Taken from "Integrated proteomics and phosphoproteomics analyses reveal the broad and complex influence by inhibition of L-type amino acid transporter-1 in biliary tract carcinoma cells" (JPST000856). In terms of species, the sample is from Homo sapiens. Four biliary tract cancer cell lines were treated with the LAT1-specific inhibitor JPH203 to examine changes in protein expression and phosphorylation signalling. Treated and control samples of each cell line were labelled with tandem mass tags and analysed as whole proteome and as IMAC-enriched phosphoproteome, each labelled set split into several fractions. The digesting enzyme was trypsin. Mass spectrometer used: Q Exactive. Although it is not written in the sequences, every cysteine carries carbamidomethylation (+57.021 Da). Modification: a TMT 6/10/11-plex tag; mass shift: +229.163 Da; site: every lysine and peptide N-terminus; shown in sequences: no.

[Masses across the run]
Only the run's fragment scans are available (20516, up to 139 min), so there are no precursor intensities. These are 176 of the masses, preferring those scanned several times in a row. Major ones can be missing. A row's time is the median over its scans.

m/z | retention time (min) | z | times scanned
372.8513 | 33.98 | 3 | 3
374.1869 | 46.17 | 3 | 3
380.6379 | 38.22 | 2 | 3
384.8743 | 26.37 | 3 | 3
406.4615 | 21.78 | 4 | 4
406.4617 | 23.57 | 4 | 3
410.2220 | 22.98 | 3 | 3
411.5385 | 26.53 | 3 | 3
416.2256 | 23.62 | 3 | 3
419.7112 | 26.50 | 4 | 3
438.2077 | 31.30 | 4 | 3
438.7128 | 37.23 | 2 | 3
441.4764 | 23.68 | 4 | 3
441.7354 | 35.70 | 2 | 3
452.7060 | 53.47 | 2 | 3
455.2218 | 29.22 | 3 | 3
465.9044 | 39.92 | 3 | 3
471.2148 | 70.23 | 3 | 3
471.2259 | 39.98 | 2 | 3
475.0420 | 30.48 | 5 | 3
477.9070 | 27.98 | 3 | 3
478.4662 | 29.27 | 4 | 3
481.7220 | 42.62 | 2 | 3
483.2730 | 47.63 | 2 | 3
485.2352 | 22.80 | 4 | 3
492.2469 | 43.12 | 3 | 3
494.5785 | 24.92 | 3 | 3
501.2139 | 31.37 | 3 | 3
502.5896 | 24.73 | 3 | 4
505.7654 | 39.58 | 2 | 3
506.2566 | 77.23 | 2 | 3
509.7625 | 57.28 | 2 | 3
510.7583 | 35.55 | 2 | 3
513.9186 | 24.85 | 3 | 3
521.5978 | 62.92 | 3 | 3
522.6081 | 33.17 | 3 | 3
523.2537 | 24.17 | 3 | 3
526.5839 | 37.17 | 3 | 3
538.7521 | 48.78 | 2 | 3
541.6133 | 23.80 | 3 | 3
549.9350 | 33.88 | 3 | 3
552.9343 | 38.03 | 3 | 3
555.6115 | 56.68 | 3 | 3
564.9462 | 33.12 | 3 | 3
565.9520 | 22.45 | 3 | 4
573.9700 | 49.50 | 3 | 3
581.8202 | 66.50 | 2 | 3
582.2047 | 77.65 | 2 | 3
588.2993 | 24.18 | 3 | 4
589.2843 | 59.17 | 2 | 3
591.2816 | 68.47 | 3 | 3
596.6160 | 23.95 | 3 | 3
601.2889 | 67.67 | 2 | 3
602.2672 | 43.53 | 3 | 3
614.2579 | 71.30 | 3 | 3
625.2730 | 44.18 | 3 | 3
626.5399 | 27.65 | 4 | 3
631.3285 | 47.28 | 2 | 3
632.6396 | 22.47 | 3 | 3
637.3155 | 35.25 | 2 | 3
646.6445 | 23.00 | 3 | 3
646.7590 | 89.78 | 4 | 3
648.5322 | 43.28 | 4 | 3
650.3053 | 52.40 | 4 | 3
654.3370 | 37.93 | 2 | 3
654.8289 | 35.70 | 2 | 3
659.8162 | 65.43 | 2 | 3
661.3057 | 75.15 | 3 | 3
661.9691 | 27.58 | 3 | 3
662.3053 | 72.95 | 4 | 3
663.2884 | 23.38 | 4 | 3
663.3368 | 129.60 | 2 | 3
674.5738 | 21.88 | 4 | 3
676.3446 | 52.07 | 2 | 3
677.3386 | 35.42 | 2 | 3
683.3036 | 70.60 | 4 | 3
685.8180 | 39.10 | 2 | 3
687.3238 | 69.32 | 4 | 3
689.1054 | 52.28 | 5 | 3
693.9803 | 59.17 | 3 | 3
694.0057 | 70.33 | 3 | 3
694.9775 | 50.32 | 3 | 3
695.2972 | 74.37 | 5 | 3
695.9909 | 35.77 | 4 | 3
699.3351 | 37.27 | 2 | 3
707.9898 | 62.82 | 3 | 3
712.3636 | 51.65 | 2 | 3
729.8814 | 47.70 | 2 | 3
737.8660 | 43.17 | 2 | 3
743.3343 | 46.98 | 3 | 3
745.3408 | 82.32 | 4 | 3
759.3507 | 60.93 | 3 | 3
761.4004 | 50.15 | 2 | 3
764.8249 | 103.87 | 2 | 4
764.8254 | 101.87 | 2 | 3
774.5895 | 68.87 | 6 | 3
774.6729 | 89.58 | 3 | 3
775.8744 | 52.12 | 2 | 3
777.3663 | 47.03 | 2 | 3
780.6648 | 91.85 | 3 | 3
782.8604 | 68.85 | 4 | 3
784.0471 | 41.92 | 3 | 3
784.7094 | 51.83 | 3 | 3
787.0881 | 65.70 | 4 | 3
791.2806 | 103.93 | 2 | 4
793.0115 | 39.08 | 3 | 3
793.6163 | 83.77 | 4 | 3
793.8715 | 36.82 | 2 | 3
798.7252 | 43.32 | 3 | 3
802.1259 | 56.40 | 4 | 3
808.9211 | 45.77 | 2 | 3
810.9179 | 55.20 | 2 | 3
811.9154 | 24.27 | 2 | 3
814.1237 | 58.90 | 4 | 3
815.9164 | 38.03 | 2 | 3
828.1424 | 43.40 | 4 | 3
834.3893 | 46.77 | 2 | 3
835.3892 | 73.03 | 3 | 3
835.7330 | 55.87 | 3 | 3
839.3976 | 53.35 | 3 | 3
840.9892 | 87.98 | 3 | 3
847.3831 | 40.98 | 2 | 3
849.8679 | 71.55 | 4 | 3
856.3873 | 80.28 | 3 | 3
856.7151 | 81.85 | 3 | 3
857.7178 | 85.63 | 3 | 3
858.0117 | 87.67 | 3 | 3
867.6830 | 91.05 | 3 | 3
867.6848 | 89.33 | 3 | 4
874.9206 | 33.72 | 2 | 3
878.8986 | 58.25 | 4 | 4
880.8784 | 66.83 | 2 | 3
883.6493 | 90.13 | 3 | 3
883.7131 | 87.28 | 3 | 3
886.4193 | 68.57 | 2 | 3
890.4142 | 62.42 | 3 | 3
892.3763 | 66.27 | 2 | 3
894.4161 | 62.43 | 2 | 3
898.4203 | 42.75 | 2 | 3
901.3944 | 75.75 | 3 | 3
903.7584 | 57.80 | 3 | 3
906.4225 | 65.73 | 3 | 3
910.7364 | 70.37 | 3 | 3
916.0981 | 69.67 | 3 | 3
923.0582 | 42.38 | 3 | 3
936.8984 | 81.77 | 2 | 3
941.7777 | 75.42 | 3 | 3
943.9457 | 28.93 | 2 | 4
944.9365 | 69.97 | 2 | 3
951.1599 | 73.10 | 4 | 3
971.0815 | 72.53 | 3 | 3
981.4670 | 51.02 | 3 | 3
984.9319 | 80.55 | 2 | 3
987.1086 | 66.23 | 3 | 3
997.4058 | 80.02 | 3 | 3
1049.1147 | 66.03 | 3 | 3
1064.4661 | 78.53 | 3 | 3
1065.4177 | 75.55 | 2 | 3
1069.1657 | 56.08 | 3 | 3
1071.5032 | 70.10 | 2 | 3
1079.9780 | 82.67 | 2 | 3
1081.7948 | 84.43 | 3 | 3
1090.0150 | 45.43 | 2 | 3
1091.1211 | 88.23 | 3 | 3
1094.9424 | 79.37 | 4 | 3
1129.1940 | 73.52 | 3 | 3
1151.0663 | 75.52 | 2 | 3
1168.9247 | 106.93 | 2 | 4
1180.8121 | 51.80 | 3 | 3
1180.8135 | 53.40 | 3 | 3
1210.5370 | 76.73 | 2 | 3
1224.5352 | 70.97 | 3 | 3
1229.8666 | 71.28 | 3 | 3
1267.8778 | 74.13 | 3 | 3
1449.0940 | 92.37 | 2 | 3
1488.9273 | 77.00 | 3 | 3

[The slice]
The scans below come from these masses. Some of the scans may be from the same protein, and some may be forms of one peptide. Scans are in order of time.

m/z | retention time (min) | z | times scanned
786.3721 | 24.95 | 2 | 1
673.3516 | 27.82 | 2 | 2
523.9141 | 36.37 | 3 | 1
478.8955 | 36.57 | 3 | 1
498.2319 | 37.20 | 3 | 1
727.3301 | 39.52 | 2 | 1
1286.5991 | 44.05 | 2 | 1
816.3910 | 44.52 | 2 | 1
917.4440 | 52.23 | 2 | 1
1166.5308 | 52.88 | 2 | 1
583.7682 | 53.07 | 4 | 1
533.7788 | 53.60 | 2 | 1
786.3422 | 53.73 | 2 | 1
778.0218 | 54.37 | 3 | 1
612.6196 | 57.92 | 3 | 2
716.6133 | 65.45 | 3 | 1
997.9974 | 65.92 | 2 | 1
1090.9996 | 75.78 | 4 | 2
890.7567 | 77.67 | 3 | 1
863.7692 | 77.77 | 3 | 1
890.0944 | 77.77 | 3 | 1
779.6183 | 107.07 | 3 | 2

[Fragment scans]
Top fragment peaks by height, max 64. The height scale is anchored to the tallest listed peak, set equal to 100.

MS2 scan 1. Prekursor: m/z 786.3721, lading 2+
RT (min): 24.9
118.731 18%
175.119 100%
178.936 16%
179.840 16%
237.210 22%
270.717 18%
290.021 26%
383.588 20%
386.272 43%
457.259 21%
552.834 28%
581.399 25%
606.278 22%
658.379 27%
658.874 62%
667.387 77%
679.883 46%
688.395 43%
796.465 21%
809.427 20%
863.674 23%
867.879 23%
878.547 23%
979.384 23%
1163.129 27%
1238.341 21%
Hits: not identified

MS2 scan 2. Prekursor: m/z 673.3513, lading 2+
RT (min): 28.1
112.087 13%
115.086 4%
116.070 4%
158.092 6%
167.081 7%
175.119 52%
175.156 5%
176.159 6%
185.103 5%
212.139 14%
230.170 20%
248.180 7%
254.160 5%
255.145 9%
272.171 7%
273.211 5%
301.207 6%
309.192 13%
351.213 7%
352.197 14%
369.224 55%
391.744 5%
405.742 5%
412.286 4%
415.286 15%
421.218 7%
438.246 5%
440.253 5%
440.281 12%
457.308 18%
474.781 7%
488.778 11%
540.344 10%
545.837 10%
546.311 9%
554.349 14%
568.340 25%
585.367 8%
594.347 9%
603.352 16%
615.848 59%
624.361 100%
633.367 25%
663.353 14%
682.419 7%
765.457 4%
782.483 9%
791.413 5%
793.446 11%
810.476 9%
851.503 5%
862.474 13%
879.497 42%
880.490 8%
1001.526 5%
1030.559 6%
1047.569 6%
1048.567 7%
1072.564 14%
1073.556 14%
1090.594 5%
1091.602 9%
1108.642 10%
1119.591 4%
Hits: {"ARQPQS(+79.97)PPR": "99%"}
Protein: Pericentrin (PCNT, O95613)
Peak assignments: 175.119 -> y1 | 272.171 -> y2 | 369.224 -> y3 | 301.207 -> b1 | 457.308 -> b2 | 585.367 -> b3 | 682.419 -> b4 | 810.476 -> b5 | 405.742 -> b5²⁺ | 158.092 -> y1-NH3 | 254.160 -> y2-H2O | 255.145 -> y2-NH3 | 351.213 -> y3-H2O | 352.197 -> y3-NH3 | 438.246 -> y4-H3PO4 | 663.353 -> y6-H3PO4 | 791.413 -> y7-H3PO4 | 440.281 -> b2-NH3 | 568.340 -> b3-NH3 | 793.446 -> b5-NH3 | 879.497 -> b6-H3PO4 | 440.253 -> b6-H3PO4²⁺ | 488.778 -> b7-H3PO4²⁺ | 273.211 -> a1 | 782.483 -> a5 | 624.361 -> p-H3PO4²⁺ | 112.087 -> Imm-R-NH3 | 230.170 -> intact tag

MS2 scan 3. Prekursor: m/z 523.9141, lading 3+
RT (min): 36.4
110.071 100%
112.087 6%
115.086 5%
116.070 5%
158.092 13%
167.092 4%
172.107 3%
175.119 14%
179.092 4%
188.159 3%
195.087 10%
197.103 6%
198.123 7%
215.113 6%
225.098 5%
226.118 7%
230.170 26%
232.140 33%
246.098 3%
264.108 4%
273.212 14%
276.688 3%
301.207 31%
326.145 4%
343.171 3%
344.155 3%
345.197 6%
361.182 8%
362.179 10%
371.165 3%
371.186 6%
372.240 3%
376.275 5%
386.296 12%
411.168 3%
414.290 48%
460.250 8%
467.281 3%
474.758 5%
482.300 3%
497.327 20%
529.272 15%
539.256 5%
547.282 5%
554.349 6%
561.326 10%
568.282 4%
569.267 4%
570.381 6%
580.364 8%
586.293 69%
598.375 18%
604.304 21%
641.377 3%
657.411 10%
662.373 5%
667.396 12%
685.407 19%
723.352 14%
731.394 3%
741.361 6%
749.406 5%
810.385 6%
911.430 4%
Hits: {"ALM(+15.99)TSHGS(+79.97)VEGR": "90%", "ALM(+15.99)TS(+79.97)HGSVEGR": "5%"}
Protein: Protein ECT2 (ECT2, Q9H8V3)
Peak assignments for the leading candidate: 175.119 -> y1 | 232.140 -> y2 | 361.182 -> y3 | 460.250 -> y4 | 411.168 -> y7²⁺ | 301.207 -> b1 | 414.290 -> b2 | 561.326 -> b3 | 662.373 -> b4 | 749.406 -> b5 | 158.092 -> y1-NH3 | 215.113 -> y2-NH3 | 343.171 -> y3-H2O | 344.155 -> y3-NH3 | 529.272 -> y5-H3PO4 | 586.293 -> y6-H3PO4 | 723.352 -> y7-H3PO4 | 362.179 -> y7-H3PO4²⁺ | 810.385 -> y8-H3PO4 | 911.430 -> y9-H3PO4 | 497.327 -> b3-CH4SO | 598.375 -> b4-CH4SO | 685.407 -> b5-CH4SO | 731.394 -> b5-H2O | 273.212 -> a1 | 386.296 -> a2 | 167.092 -> internal HG-CO | 195.087 -> internal HG | 197.103 -> internal SH-CO | 225.098 -> internal SH | 326.145 -> internal TSH | 110.071 -> Imm-H | 112.087 -> Imm-R-NH3 | 230.170 -> intact tag

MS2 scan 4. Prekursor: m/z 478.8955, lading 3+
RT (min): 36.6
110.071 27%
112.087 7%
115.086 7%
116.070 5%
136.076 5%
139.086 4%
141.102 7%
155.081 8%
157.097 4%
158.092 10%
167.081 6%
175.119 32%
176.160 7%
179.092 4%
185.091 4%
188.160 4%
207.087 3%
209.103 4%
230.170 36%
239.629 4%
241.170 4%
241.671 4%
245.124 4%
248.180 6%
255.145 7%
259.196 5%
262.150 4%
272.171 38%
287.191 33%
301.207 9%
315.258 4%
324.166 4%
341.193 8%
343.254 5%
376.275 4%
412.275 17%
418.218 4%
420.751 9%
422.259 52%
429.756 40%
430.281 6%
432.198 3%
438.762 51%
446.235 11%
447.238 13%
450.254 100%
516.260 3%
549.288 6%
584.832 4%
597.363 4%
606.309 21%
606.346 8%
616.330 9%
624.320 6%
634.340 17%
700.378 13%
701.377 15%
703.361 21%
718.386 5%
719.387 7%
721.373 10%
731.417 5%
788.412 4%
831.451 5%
Hits: {"GYPSPGAHS(+79.97)PR": "99%"}
Protein: Tensin-2 (TNS2, Q63HR2)
Peak assignments: 175.119 -> y1 | 272.171 -> y2 | 287.191 -> b1 | 450.254 -> b2 | 634.340 -> b4 | 788.412 -> b6 | 158.092 -> y1-NH3 | 255.145 -> y2-NH3 | 341.193 -> y3-H3PO4 | 239.629 -> y4-H3PO4²⁺ | 549.288 -> y5-H3PO4 | 606.309 -> y6-H3PO4 | 703.361 -> y7-H3PO4 | 616.330 -> b4-H2O | 259.196 -> a1 | 422.259 -> a2 | 606.346 -> a4 | 446.235 -> p-H3PO4³⁺ | 155.081 -> internal PG | 157.097 -> internal PS-CO | 167.081 -> internal PS-H2O | 185.091 -> internal PS | 209.103 -> internal AH | 110.071 -> Imm-H | 112.087 -> Imm-R-NH3 | 136.076 -> Imm-Y | 230.170 -> intact tag

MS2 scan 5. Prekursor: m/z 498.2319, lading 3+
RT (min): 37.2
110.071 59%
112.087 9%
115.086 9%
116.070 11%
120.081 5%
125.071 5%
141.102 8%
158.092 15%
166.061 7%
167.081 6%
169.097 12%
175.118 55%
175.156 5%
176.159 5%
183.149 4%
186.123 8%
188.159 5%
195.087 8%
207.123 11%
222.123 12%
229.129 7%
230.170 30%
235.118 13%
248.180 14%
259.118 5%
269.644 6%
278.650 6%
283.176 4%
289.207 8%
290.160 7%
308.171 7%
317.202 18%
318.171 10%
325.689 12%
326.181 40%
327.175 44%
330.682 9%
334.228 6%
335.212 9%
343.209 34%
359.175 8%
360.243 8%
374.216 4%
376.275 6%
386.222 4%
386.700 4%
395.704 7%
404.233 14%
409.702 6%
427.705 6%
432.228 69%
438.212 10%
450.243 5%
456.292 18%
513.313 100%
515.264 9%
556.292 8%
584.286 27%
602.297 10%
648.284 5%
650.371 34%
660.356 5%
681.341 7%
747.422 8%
Hits: no peptide assigned

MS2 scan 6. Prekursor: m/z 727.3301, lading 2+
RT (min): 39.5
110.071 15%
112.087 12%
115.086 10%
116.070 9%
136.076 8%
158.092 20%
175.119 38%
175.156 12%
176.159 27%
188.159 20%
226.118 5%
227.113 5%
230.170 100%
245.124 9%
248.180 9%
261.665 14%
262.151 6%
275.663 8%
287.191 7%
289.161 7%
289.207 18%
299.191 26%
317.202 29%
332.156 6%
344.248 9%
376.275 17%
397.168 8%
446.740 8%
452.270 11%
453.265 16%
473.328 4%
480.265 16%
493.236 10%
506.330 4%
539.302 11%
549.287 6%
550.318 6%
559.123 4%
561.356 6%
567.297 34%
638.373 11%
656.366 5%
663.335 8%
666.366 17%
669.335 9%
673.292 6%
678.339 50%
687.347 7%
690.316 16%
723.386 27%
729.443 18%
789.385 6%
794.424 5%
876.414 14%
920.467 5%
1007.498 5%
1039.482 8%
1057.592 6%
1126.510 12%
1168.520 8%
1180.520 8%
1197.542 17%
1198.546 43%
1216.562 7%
Hits: {"SYSVGAS(+79.97)GSSSR": "95%"}
Protein: Cleavage and polyadenylation specificity factor subunit 7 (CPSF7, Q8N684)
Peak assignments: 175.119 -> y1 | 262.151 -> y2 | 493.236 -> y5 | 317.202 -> b1 | 480.265 -> b2 | 567.297 -> b3 | 666.366 -> b4 | 723.386 -> b5 | 794.424 -> b6 | 158.092 -> y1-NH3 | 245.124 -> y2-NH3 | 332.156 -> y3-NH3 | 690.316 -> y8-H3PO4 | 789.385 -> y9-H3PO4 | 876.414 -> y10-H3PO4 | 1039.482 -> y11-H3PO4 | 549.287 -> b3-H2O | 920.467 -> b8-H3PO4 | 1007.498 -> b9-H3PO4 | 289.207 -> a1 | 452.270 -> a2 | 539.302 -> a3 | 638.373 -> a4 | 678.339 -> p-H3PO4²⁺ | 112.087 -> Imm-R-NH3 | 136.076 -> Imm-Y | 230.170 -> intact tag

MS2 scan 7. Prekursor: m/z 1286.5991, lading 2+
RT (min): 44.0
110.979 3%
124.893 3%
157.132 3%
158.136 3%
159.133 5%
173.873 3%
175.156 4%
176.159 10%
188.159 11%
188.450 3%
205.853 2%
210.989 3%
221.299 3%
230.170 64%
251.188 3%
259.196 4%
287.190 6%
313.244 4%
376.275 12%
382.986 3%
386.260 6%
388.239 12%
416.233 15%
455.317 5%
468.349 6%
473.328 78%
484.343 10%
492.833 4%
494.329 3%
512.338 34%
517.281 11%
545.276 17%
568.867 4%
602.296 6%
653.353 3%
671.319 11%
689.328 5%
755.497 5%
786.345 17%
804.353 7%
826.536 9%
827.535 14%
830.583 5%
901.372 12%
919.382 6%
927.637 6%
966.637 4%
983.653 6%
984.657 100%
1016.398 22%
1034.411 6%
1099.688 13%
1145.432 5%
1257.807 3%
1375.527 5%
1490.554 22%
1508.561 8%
Hits: {"GEEGSDDDET(+79.97)EN(+0.98)GPKPK": "90%"}
Protein: RNA polymerase-associated protein CTR9 homolog (CTR9, Q6PD62)
Peak assignments: 376.275 -> y1 | 473.328 -> y2 | 830.583 -> y3 | 927.637 -> y4 | 984.657 -> y5 | 1099.688 -> y6 | 287.190 -> b1 | 416.233 -> b2 | 545.276 -> b3 | 602.296 -> b4 | 689.328 -> b5 | 804.353 -> b6 | 919.382 -> b7 | 1034.411 -> b8 | 455.317 -> y2-H2O | 671.319 -> b5-H2O | 786.345 -> b6-H2O | 901.372 -> b7-H2O | 1016.398 -> b8-H2O | 1145.432 -> b9-H2O | 1375.527 -> b11-H3PO4 | 1490.554 -> b12-H3PO4 | 259.196 -> a1 | 388.239 -> a2 | 517.281 -> a3 | 512.338 -> internal GPK | 230.170 -> intact tag

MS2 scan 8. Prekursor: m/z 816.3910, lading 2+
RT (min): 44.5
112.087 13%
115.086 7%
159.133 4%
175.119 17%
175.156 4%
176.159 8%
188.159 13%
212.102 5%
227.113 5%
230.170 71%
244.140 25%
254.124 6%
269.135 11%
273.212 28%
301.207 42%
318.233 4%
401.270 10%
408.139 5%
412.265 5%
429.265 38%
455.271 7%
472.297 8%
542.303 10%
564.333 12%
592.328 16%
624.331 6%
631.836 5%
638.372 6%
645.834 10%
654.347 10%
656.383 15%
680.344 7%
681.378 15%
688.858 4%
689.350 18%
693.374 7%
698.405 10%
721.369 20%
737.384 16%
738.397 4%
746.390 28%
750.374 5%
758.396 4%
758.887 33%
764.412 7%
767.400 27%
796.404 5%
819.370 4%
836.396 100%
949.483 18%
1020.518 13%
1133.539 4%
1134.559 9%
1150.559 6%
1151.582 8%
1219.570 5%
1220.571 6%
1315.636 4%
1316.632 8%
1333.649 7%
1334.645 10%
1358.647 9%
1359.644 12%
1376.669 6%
Hits: {"AQYEDIANRS(+79.97)R": "99%"}
Protein: Keratin, type II cytoskeletal 8 (KRT8, P05787) (or a close relative)
Peak assignments: 175.119 -> y1 | 301.207 -> b1 | 429.265 -> b2 | 592.328 -> b3 | 721.369 -> b4 | 836.396 -> b5 | 949.483 -> b6 | 1020.518 -> b7 | 1134.559 -> b8 | 645.834 -> b9²⁺ | 244.140 -> y2-H3PO4 | 698.405 -> y6-H3PO4 | 819.370 -> b5-NH3 | 680.344 -> b10-H3PO4²⁺ | 273.212 -> a1 | 401.270 -> a2 | 564.333 -> a3 | 693.374 -> a4 | 767.400 -> p-H3PO4²⁺ | 408.139 -> internal YED | 455.271 -> internal IANR | 112.087 -> Imm-R-NH3 | 230.170 -> intact tag

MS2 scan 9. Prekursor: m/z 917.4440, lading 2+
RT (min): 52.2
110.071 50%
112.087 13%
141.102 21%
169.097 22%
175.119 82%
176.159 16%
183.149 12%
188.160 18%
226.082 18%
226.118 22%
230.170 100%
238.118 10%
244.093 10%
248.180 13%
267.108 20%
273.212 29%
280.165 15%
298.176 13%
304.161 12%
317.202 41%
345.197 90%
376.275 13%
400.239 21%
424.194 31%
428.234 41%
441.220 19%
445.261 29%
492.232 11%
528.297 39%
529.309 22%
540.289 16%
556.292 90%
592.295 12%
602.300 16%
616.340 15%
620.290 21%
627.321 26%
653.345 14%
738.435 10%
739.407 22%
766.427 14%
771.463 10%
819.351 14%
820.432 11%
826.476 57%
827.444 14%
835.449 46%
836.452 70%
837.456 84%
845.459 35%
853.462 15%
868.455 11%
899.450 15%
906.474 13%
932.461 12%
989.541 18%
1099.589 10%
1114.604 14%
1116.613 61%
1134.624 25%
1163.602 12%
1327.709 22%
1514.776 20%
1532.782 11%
Hits: {"DM(+15.99)QPLS(+79.97)PISVHER": "99%"}
Protein: Retinoblastoma-like protein 1 (RBL1, P28749)
Peak assignments: 175.119 -> y1 | 304.161 -> y2 | 441.220 -> y3 | 540.289 -> y4 | 627.321 -> y5 | 837.456 -> y7 | 345.197 -> b1 | 492.232 -> b2 | 620.290 -> b3 | 424.194 -> y3-NH3 | 820.432 -> y7-NH3 | 906.474 -> y8-H3PO4 | 1116.613 -> y10-H3PO4 | 428.234 -> b2-CH4SO | 556.292 -> b3-CH4SO | 653.345 -> b4-CH4SO | 766.427 -> b5-CH4SO | 899.450 -> b6-H3PO4 | 317.202 -> a1 | 592.295 -> a3 | 868.455 -> p-H3PO4²⁺ | 280.165 -> internal PIS-H2O | 298.176 -> internal PIS | 110.071 -> Imm-H | 112.087 -> Imm-R-NH3 | 230.170 -> intact tag

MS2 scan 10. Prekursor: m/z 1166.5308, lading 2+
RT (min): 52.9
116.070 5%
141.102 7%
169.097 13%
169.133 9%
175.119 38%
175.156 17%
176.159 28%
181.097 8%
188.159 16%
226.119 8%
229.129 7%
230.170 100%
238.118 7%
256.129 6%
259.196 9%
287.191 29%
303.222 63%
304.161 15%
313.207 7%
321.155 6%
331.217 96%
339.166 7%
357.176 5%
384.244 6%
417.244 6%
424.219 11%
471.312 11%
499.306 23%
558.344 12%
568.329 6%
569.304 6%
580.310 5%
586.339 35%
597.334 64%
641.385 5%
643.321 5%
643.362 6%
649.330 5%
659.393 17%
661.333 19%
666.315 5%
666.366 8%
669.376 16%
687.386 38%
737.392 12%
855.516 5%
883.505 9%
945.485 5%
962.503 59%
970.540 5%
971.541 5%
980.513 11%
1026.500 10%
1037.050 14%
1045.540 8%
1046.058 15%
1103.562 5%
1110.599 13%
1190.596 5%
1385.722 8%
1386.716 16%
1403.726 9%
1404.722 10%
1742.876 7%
Hits: {"TPASTPVSGT(+79.97)PQAS(+79.97)PM(+15.99)IER": "98%"}
Protein: BAR/IMD domain-containing adapter protein 2-like 1 (BAIAP2L1, Q9UHR4)
Peak assignments: 175.119 -> y1 | 304.161 -> y2 | 417.244 -> y3 | 661.333 -> y5 | 331.217 -> b1 | 499.306 -> b3 | 586.339 -> b4 | 687.386 -> b5 | 883.505 -> b7 | 970.540 -> b8 | 597.334 -> y5-CH4SO | 643.321 -> y5-H2O | 1026.500 -> y9-H3PO4 | 568.329 -> b4-H2O | 669.376 -> b5-H2O | 1110.599 -> b10-H3PO4 | 303.222 -> a1 | 471.312 -> a3 | 558.344 -> a4 | 659.393 -> a5 | 855.516 -> a7 | 238.118 -> internal PAS-H2O | 256.129 -> internal PAS | 357.176 -> internal PAST | 230.170 -> intact tag | 971.541 -> b8+i

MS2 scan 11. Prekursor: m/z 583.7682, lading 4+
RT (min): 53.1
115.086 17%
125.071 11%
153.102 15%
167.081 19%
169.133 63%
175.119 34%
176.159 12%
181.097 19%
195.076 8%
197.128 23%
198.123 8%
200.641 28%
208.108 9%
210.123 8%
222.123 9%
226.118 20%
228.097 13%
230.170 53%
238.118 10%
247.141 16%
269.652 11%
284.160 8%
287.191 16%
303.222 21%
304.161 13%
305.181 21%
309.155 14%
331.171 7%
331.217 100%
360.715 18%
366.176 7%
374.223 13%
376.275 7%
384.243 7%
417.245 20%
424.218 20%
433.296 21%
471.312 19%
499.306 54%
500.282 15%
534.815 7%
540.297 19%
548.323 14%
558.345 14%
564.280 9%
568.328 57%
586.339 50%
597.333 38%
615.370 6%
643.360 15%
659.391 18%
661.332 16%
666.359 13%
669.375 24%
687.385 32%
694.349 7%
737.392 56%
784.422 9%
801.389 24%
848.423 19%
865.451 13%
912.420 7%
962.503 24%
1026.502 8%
The same neutral mass as scan 10, in a different charge state and at about the same time. Recurring here: scan 10's b1, b3, b4, b5, y1, y2, y3 and y5.
Hits: {"TPASTPVSGT(+79.97)PQAS(+79.97)PM(+15.99)IER": "75%", "TPASTPVS(+79.97)GTPQAS(+79.97)PM(+15.99)IER": "20%"}
Protein: BAR/IMD domain-containing adapter protein 2-like 1 (BAIAP2L1, Q9UHR4)
Peak assignments for the leading candidate: 175.119 -> y1 | 304.161 -> y2 | 417.245 -> y3 | 564.280 -> y4 | 661.332 -> y5 | 331.171 -> y5²⁺ | 331.217 -> b1 | 499.306 -> b3 | 586.339 -> b4 | 687.385 -> b5 | 500.282 -> y4-CH4SO | 597.333 -> y5-CH4SO | 801.389 -> y7-H3PO4 | 1026.502 -> y9-H3PO4 | 568.328 -> b4-H2O | 669.375 -> b5-H2O | 303.222 -> a1 | 471.312 -> a3 | 558.345 -> a4 | 659.391 -> a5 | 284.160 -> internal PVS | 230.170 -> intact tag

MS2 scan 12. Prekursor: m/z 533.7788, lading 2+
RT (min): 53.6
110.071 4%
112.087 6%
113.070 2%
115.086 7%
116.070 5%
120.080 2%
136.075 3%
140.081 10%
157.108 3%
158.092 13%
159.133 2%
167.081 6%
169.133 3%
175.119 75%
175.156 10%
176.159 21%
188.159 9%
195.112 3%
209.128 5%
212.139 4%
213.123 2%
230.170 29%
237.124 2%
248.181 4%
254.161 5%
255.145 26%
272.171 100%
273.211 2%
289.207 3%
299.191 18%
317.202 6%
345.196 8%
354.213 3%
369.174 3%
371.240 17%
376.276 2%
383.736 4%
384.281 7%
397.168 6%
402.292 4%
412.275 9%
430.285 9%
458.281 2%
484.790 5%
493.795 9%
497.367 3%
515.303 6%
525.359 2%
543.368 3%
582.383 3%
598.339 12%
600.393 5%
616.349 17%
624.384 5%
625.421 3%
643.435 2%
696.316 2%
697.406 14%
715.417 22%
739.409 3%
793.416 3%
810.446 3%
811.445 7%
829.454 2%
Hits: {"S(+79.97)LADVPR": "99%"}
Protein: Protein salvador homolog 1 (SAV1, Q9H4B6)
Peak assignments: 175.119 -> y1 | 272.171 -> y2 | 371.240 -> y3 | 397.168 -> b1 | 696.316 -> b4 | 157.108 -> y1-H2O | 158.092 -> y1-NH3 | 254.161 -> y2-H2O | 255.145 -> y2-NH3 | 354.213 -> y3-NH3 | 412.275 -> b2-H3PO4 | 598.339 -> b4-H3PO4 | 697.406 -> b5-H3PO4 | 369.174 -> a1 | 484.790 -> p-H3PO4²⁺ | 112.087 -> Imm-R-NH3 | 230.170 -> intact tag

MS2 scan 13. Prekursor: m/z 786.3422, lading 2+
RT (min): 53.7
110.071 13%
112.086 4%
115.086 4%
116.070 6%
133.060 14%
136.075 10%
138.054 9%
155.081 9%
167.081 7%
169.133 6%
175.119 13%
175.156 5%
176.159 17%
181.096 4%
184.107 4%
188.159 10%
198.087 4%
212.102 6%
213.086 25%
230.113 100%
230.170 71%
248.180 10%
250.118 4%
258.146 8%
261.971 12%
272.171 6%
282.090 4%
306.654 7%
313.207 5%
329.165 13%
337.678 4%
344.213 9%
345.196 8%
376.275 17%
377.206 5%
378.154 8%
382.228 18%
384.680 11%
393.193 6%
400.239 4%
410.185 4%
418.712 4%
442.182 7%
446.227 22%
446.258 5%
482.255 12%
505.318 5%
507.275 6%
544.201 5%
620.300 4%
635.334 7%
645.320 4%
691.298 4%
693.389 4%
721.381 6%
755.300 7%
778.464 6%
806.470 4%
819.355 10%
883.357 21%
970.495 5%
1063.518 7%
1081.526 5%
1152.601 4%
Hits: {"M(+15.99)S(+79.97)PNQLCSVPN": "99%"}
Protein: Protein PAT1 homolog 1 (PATL1, Q86TB9)
Peak assignments: 133.060 -> y1 | 230.113 -> y2 | 377.206 -> b1 | 544.201 -> b2 | 755.300 -> b4 | 883.357 -> b5 | 212.102 -> y2-H2O | 213.086 -> y2-NH3 | 446.227 -> b2-H3PO4 | 691.298 -> b4-CH4SO | 819.355 -> b5-CH4SO | 230.170 -> intact tag

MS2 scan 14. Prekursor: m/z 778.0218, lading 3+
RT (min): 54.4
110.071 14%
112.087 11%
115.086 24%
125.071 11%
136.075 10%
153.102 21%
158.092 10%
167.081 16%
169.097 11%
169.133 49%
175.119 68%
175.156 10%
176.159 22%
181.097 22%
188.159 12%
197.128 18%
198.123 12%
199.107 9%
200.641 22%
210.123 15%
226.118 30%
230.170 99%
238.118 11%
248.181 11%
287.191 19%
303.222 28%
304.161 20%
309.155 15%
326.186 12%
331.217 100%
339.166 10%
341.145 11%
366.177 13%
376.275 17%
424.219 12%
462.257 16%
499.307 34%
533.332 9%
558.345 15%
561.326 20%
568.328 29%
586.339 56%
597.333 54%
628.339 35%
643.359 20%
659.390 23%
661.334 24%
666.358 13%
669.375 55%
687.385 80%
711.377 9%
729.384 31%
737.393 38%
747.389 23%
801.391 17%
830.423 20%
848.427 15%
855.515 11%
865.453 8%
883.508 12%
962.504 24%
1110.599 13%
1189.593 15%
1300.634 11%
The same neutral mass as scan 10, in a different charge state. Shared peaks include that scan's b1, b3, b4, b5, b7, y1, y2 and y5.
Hits: {"TPASTPVSGT(+79.97)PQAS(+79.97)PM(+15.99)IER": "75%", "TPASTPVS(+79.97)GTPQAS(+79.97)PM(+15.99)IER": "20%"}
Protein: BAR/IMD domain-containing adapter protein 2-like 1 (BAIAP2L1, Q9UHR4)
Peak assignments for the leading candidate: 175.119 -> y1 | 304.161 -> y2 | 661.334 -> y5 | 331.217 -> b1 | 499.307 -> b3 | 586.339 -> b4 | 687.385 -> b5 | 883.508 -> b7 | 158.092 -> y1-NH3 | 597.333 -> y5-CH4SO | 801.391 -> y7-H3PO4 | 568.328 -> b4-H2O | 669.375 -> b5-H2O | 1110.599 -> b10-H3PO4 | 303.222 -> a1 | 558.345 -> a4 | 659.390 -> a5 | 855.515 -> a7 | 112.087 -> Imm-R-NH3 | 230.170 -> intact tag

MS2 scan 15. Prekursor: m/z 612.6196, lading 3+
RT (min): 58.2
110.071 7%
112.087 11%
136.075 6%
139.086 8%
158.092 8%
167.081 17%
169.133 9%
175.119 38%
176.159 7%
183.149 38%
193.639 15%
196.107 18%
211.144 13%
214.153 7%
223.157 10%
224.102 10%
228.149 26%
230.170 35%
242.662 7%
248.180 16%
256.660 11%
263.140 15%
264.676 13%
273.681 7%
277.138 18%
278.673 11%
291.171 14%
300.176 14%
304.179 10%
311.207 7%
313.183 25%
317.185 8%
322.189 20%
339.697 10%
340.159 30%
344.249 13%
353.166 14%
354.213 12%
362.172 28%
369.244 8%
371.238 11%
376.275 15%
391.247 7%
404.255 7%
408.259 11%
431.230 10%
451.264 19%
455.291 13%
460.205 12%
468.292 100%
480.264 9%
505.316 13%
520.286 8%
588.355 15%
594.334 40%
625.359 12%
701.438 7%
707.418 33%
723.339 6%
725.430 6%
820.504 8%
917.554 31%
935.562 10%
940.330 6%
Hits: {"RS(+79.97)TS(+79.97)PIIGS(+79.97)PPVR": "95%"}
Protein: Protein PAT1 homolog 1 (PATL1, Q86TB9)
Peak assignments: 175.119 -> y1 | 371.238 -> y3 | 468.292 -> y4 | 193.639 -> b1²⁺ | 277.138 -> b2²⁺ | 158.092 -> y1-NH3 | 354.213 -> y3-NH3 | 451.264 -> y4-NH3 | 594.334 -> y6-H3PO4 | 707.418 -> y7-H3PO4 | 820.504 -> y8-H3PO4 | 917.554 -> y9-H3PO4 | 455.291 -> b2-H3PO4 | 228.149 -> b2-H3PO4²⁺ | 278.673 -> b3-H3PO4²⁺ | 723.339 -> b4-H3PO4 | 362.172 -> b4-H3PO4²⁺ | 183.149 -> internal PI-CO | 211.144 -> internal PI | 112.087 -> Imm-R-NH3 | 230.170 -> intact tag

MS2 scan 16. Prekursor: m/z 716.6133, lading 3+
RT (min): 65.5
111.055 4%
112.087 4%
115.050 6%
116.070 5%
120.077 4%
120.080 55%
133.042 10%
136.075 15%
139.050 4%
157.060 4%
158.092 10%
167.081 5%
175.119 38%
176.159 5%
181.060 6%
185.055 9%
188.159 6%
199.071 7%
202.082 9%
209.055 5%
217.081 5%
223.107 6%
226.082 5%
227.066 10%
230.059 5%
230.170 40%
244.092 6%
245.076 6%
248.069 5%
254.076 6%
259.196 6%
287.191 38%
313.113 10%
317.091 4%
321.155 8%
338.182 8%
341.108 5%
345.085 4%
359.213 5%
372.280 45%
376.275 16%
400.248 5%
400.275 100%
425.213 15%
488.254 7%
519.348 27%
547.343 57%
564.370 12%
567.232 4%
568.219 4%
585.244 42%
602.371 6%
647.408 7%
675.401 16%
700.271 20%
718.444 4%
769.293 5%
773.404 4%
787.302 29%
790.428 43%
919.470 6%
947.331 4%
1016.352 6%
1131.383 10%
Hits: {"GLFQDEDS(+79.97)CSDCSYR": "99%"}
Protein: SHC SH2 domain-binding protein 1 (SHCBP1, Q8NEM2)
Peak assignments: 175.119 -> y1 | 338.182 -> y2 | 425.213 -> y3 | 585.244 -> y4 | 700.271 -> y5 | 787.302 -> y6 | 947.331 -> y7 | 287.191 -> b1 | 400.275 -> b2 | 547.343 -> b3 | 675.401 -> b4 | 790.428 -> b5 | 919.470 -> b6 | 158.092 -> y1-NH3 | 321.155 -> y2-NH3 | 567.232 -> y4-H2O | 568.219 -> y4-NH3 | 769.293 -> y6-H2O | 1016.352 -> y8-H3PO4 | 1131.383 -> y9-H3PO4 | 773.404 -> b5-NH3 | 259.196 -> a1 | 372.280 -> a2 | 519.348 -> a3 | 647.408 -> a4 | 217.081 -> internal DE-CO | 227.066 -> internal DE-H2O | 230.059 -> internal CS-H2O | 244.092 -> internal QD | 245.076 -> internal DE | 248.069 -> internal CS | 112.087 -> Imm-R-NH3 | 120.080 -> Imm-F | 133.042 -> Imm-C(cam) | 136.075 -> Imm-Y | 230.170 -> intact tag

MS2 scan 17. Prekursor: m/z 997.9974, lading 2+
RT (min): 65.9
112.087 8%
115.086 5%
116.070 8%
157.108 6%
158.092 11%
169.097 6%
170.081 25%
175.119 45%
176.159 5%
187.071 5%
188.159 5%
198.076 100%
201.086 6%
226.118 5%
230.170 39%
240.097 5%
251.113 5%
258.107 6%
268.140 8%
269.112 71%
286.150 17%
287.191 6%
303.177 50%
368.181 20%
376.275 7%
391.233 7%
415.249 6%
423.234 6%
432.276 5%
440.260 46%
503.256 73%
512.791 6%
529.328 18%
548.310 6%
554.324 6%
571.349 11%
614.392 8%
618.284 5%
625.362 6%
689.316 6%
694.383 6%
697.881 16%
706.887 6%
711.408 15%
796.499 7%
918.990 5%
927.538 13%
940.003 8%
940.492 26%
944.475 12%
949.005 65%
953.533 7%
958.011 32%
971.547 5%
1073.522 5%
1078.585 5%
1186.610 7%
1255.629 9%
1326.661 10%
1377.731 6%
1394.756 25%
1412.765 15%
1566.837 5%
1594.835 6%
Hits: {"GQRAS(+79.97)LEAAIADAEQR": "99%"}
Protein: Keratin, type II cytoskeletal 8 (KRT8, P05787) (or a close relative)
Peak assignments: 175.119 -> y1 | 303.177 -> y2 | 503.256 -> y4 | 618.284 -> y5 | 689.316 -> y6 | 944.475 -> y9 | 1073.522 -> y10 | 1186.610 -> y11 | 287.191 -> b1 | 415.249 -> b2 | 571.349 -> b3 | 157.108 -> y1-H2O | 158.092 -> y1-NH3 | 286.150 -> y2-NH3 | 1255.629 -> y12-H3PO4 | 1326.661 -> y13-H3PO4 | 554.324 -> b3-NH3 | 625.362 -> b4-NH3 | 711.408 -> b5-H3PO4 | 953.533 -> b7-H3PO4 | 512.791 -> b8-H3PO4²⁺ | 548.310 -> b9-H3PO4²⁺ | 1394.756 -> b12-H3PO4 | 697.881 -> b12-H3PO4²⁺ | 1594.835 -> b14-H3PO4 | 949.005 -> p-H3PO4²⁺ | 187.071 -> internal AD | 201.086 -> internal EA | 240.097 -> internal EQ-H2O | 258.107 -> internal EQ | 112.087 -> Imm-R-NH3 | 230.170 -> intact tag

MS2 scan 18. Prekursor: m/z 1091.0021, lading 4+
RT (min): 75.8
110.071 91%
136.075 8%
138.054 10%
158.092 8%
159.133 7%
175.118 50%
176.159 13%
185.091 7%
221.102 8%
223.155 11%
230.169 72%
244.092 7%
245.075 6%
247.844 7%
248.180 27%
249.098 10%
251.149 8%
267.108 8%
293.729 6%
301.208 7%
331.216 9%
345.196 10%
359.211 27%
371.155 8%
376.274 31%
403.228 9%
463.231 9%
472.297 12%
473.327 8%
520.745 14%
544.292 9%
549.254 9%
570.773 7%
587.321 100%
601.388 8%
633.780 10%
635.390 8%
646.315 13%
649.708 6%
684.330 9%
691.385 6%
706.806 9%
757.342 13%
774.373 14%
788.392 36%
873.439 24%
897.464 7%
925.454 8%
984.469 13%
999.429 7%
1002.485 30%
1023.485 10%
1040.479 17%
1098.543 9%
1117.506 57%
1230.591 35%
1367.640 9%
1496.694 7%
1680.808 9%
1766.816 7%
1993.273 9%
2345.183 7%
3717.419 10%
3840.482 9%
Hits: no reliable match

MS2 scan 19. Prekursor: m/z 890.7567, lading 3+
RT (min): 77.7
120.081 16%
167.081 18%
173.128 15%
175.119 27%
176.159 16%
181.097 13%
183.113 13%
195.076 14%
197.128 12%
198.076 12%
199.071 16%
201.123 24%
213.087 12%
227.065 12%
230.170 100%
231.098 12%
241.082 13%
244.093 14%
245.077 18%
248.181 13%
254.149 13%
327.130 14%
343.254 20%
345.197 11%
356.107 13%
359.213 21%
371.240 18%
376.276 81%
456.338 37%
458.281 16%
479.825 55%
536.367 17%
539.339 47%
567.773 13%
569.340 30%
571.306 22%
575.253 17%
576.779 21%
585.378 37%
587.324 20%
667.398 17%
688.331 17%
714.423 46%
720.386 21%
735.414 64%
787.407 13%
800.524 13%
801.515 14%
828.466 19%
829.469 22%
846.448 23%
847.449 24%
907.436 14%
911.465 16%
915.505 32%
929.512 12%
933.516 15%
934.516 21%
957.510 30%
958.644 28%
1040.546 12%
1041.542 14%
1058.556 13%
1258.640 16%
Hits: {"LLEENETEAVT(+79.97)VPTPS(+79.97)PTPVR with an M+2 precursor": "70%", "LLEENETEAVTVPT(+79.97)PS(+79.97)PTPVR with an M+2 precursor": "20%"}
Protein: BAR/IMD domain-containing adapter protein 2-like 1 (BAIAP2L1, Q9UHR4)
Peak assignments for the leading candidate: 175.119 -> y1 | 371.240 -> y3 | 569.340 -> y5 | 343.254 -> b1 | 456.338 -> b2 | 585.378 -> b3 | 714.423 -> b4 | 828.466 -> b5 | 957.510 -> b6 | 1058.556 -> b7 | 1258.640 -> b9 | 735.414 -> y7-H3PO4 | 933.516 -> y9-H3PO4 | 1040.546 -> b7-H2O | 929.512 -> a6 | 230.170 -> intact tag | 829.469 -> b5+i | 934.516 -> y9-H3PO4+i | 1041.542 -> b7-H2O+i

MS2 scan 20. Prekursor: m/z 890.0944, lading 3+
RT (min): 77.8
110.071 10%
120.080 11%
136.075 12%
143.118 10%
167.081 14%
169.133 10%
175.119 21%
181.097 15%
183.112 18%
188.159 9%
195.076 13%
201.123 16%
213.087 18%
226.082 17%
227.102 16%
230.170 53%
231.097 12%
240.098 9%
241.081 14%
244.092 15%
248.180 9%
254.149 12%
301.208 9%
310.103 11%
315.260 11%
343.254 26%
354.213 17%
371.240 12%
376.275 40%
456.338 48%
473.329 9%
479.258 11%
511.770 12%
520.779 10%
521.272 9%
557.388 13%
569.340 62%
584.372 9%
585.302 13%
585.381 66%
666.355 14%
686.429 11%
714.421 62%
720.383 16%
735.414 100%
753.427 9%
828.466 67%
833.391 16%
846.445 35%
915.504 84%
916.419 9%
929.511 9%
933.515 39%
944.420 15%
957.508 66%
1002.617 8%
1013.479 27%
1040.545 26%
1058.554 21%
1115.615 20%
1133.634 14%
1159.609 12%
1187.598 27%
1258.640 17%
Hits: {"LLEENETEAVT(+79.97)VPTPS(+79.97)PTPVR": "55%", "LLEENETEAVTVPT(+79.97)PS(+79.97)PTPVR": "40%"}
Protein: BAR/IMD domain-containing adapter protein 2-like 1 (BAIAP2L1, Q9UHR4)
Peak assignments for the leading candidate: 175.119 -> y1 | 371.240 -> y3 | 569.340 -> y5 | 833.391 -> y7 | 343.254 -> b1 | 456.338 -> b2 | 585.381 -> b3 | 714.421 -> b4 | 828.466 -> b5 | 957.508 -> b6 | 1058.554 -> b7 | 1187.598 -> b8 | 1258.640 -> b9 | 354.213 -> y3-NH3 | 735.414 -> y7-H3PO4 | 933.515 -> y9-H3PO4 | 1013.479 -> y9-H2O | 1040.545 -> b7-H2O | 315.260 -> a1 | 557.388 -> a3 | 686.429 -> a4 | 929.511 -> a6 | 1159.609 -> a8 | 213.087 -> internal ET-H2O | 226.082 -> internal EN-H2O | 231.097 -> internal ET | 244.092 -> internal EN | 230.170 -> intact tag

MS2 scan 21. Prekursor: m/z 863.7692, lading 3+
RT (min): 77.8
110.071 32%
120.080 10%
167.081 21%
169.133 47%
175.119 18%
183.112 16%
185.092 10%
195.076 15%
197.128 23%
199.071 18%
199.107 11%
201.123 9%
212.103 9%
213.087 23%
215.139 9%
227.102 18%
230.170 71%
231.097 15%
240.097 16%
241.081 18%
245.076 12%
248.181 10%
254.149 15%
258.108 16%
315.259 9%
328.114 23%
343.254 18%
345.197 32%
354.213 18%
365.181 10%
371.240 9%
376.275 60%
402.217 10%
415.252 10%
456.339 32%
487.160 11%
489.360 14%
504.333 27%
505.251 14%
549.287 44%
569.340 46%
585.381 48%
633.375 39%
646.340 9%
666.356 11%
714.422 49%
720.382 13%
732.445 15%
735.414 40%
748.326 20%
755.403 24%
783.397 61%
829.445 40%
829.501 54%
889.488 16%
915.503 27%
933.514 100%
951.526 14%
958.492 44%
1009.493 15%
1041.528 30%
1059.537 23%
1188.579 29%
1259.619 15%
Hits: {"LLEEN(+0.98)ET(+79.97)EAVTVPTPSPTPVR": "85%"}
Protein: BAR/IMD domain-containing adapter protein 2-like 1 (BAIAP2L1, Q9UHR4)
Peak assignments: 175.119 -> y1 | 371.240 -> y3 | 569.340 -> y5 | 951.526 -> y9 | 343.254 -> b1 | 456.339 -> b2 | 585.381 -> b3 | 714.422 -> b4 | 829.445 -> b5 | 958.492 -> b6 | 354.213 -> y3-NH3 | 735.414 -> y7-H2O | 933.514 -> y9-H2O | 1041.528 -> b7-H3PO4 | 315.259 -> a1 | 230.170 -> intact tag

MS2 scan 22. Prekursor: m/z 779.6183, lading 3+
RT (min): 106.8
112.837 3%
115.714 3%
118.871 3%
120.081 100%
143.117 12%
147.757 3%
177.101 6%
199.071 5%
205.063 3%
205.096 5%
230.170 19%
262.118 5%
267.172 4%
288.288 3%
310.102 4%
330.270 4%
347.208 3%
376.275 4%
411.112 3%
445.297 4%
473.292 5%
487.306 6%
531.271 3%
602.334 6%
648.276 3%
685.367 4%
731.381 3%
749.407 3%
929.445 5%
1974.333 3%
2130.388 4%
Hits: unknown

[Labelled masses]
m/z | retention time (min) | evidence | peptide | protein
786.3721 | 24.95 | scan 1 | unknown | -
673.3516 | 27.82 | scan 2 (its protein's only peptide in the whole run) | ARQPQS(+79.97)PPR | PCNT (rests on one peptide)
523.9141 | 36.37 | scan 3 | ALM(+15.99)TSHGS(+79.97)VEGR (site uncertain) | ECT2
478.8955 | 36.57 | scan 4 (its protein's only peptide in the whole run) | GYPSPGAHS(+79.97)PR | TNS2 (rests on one peptide)
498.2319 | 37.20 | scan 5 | unknown | -
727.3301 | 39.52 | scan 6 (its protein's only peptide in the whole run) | SYSVGAS(+79.97)GSSSR | CPSF7 (rests on one peptide)
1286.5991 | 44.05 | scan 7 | GEEGSDDDET(+79.97)EN(+0.98)GPKPK | CTR9
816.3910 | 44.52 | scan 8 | AQYEDIANRS(+79.97)R | KRT8 (or a close relative)
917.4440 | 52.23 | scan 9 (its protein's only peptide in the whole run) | DM(+15.99)QPLS(+79.97)PISVHER | RBL1 (rests on one peptide)
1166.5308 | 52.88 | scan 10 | TPASTPVSGT(+79.97)PQAS(+79.97)PM(+15.99)IER | BAIAP2L1
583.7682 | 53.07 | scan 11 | TPASTPVSGT(+79.97)PQAS(+79.97)PM(+15.99)IER (site uncertain) | BAIAP2L1
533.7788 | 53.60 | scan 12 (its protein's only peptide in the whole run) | S(+79.97)LADVPR | SAV1 (rests on one peptide)
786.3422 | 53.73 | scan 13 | M(+15.99)S(+79.97)PNQLCSVPN | PATL1
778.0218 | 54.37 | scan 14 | TPASTPVSGT(+79.97)PQAS(+79.97)PM(+15.99)IER (site uncertain) | BAIAP2L1
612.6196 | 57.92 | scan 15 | RS(+79.97)TS(+79.97)PIIGS(+79.97)PPVR | PATL1
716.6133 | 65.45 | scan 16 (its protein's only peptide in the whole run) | GLFQDEDS(+79.97)CSDCSYR | SHCBP1 (rests on one peptide)
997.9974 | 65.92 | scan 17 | GQRAS(+79.97)LEAAIADAEQR | KRT8 (or a close relative)
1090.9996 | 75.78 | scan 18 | unknown | -
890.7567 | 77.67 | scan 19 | LLEENETEAVT(+79.97)VPTPS(+79.97)PTPVR with an M+2 precursor (site uncertain) | BAIAP2L1
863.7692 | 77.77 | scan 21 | LLEEN(+0.98)ET(+79.97)EAVTVPTPSPTPVR | BAIAP2L1
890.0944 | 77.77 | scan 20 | LLEENETEAVT(+79.97)VPTPS(+79.97)PTPVR (site uncertain) | BAIAP2L1
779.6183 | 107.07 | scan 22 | unknown | -

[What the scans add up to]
- Scans 8 and 17: 2 peptides of Keratin, type II cytoskeletal 8 (KRT8, P05787). These scans cover residues 265-275 and 326-341 of its 483 residues. 1 of the peptides could also come from a close relative.
- Scans 10, 11, 14, 19, 20 and 21: 2 peptides of BAR/IMD domain-containing adapter protein 2-like 1 (BAIAP2L1, Q9UHR4). These scans cover residues 248-266 and 399-419 of its 511 residues.
- Scans 13 and 15: 2 peptides of Protein PAT1 homolog 1 (PATL1, Q86TB9). These scans cover residues 176-188 and 232-242 of its 770 residues.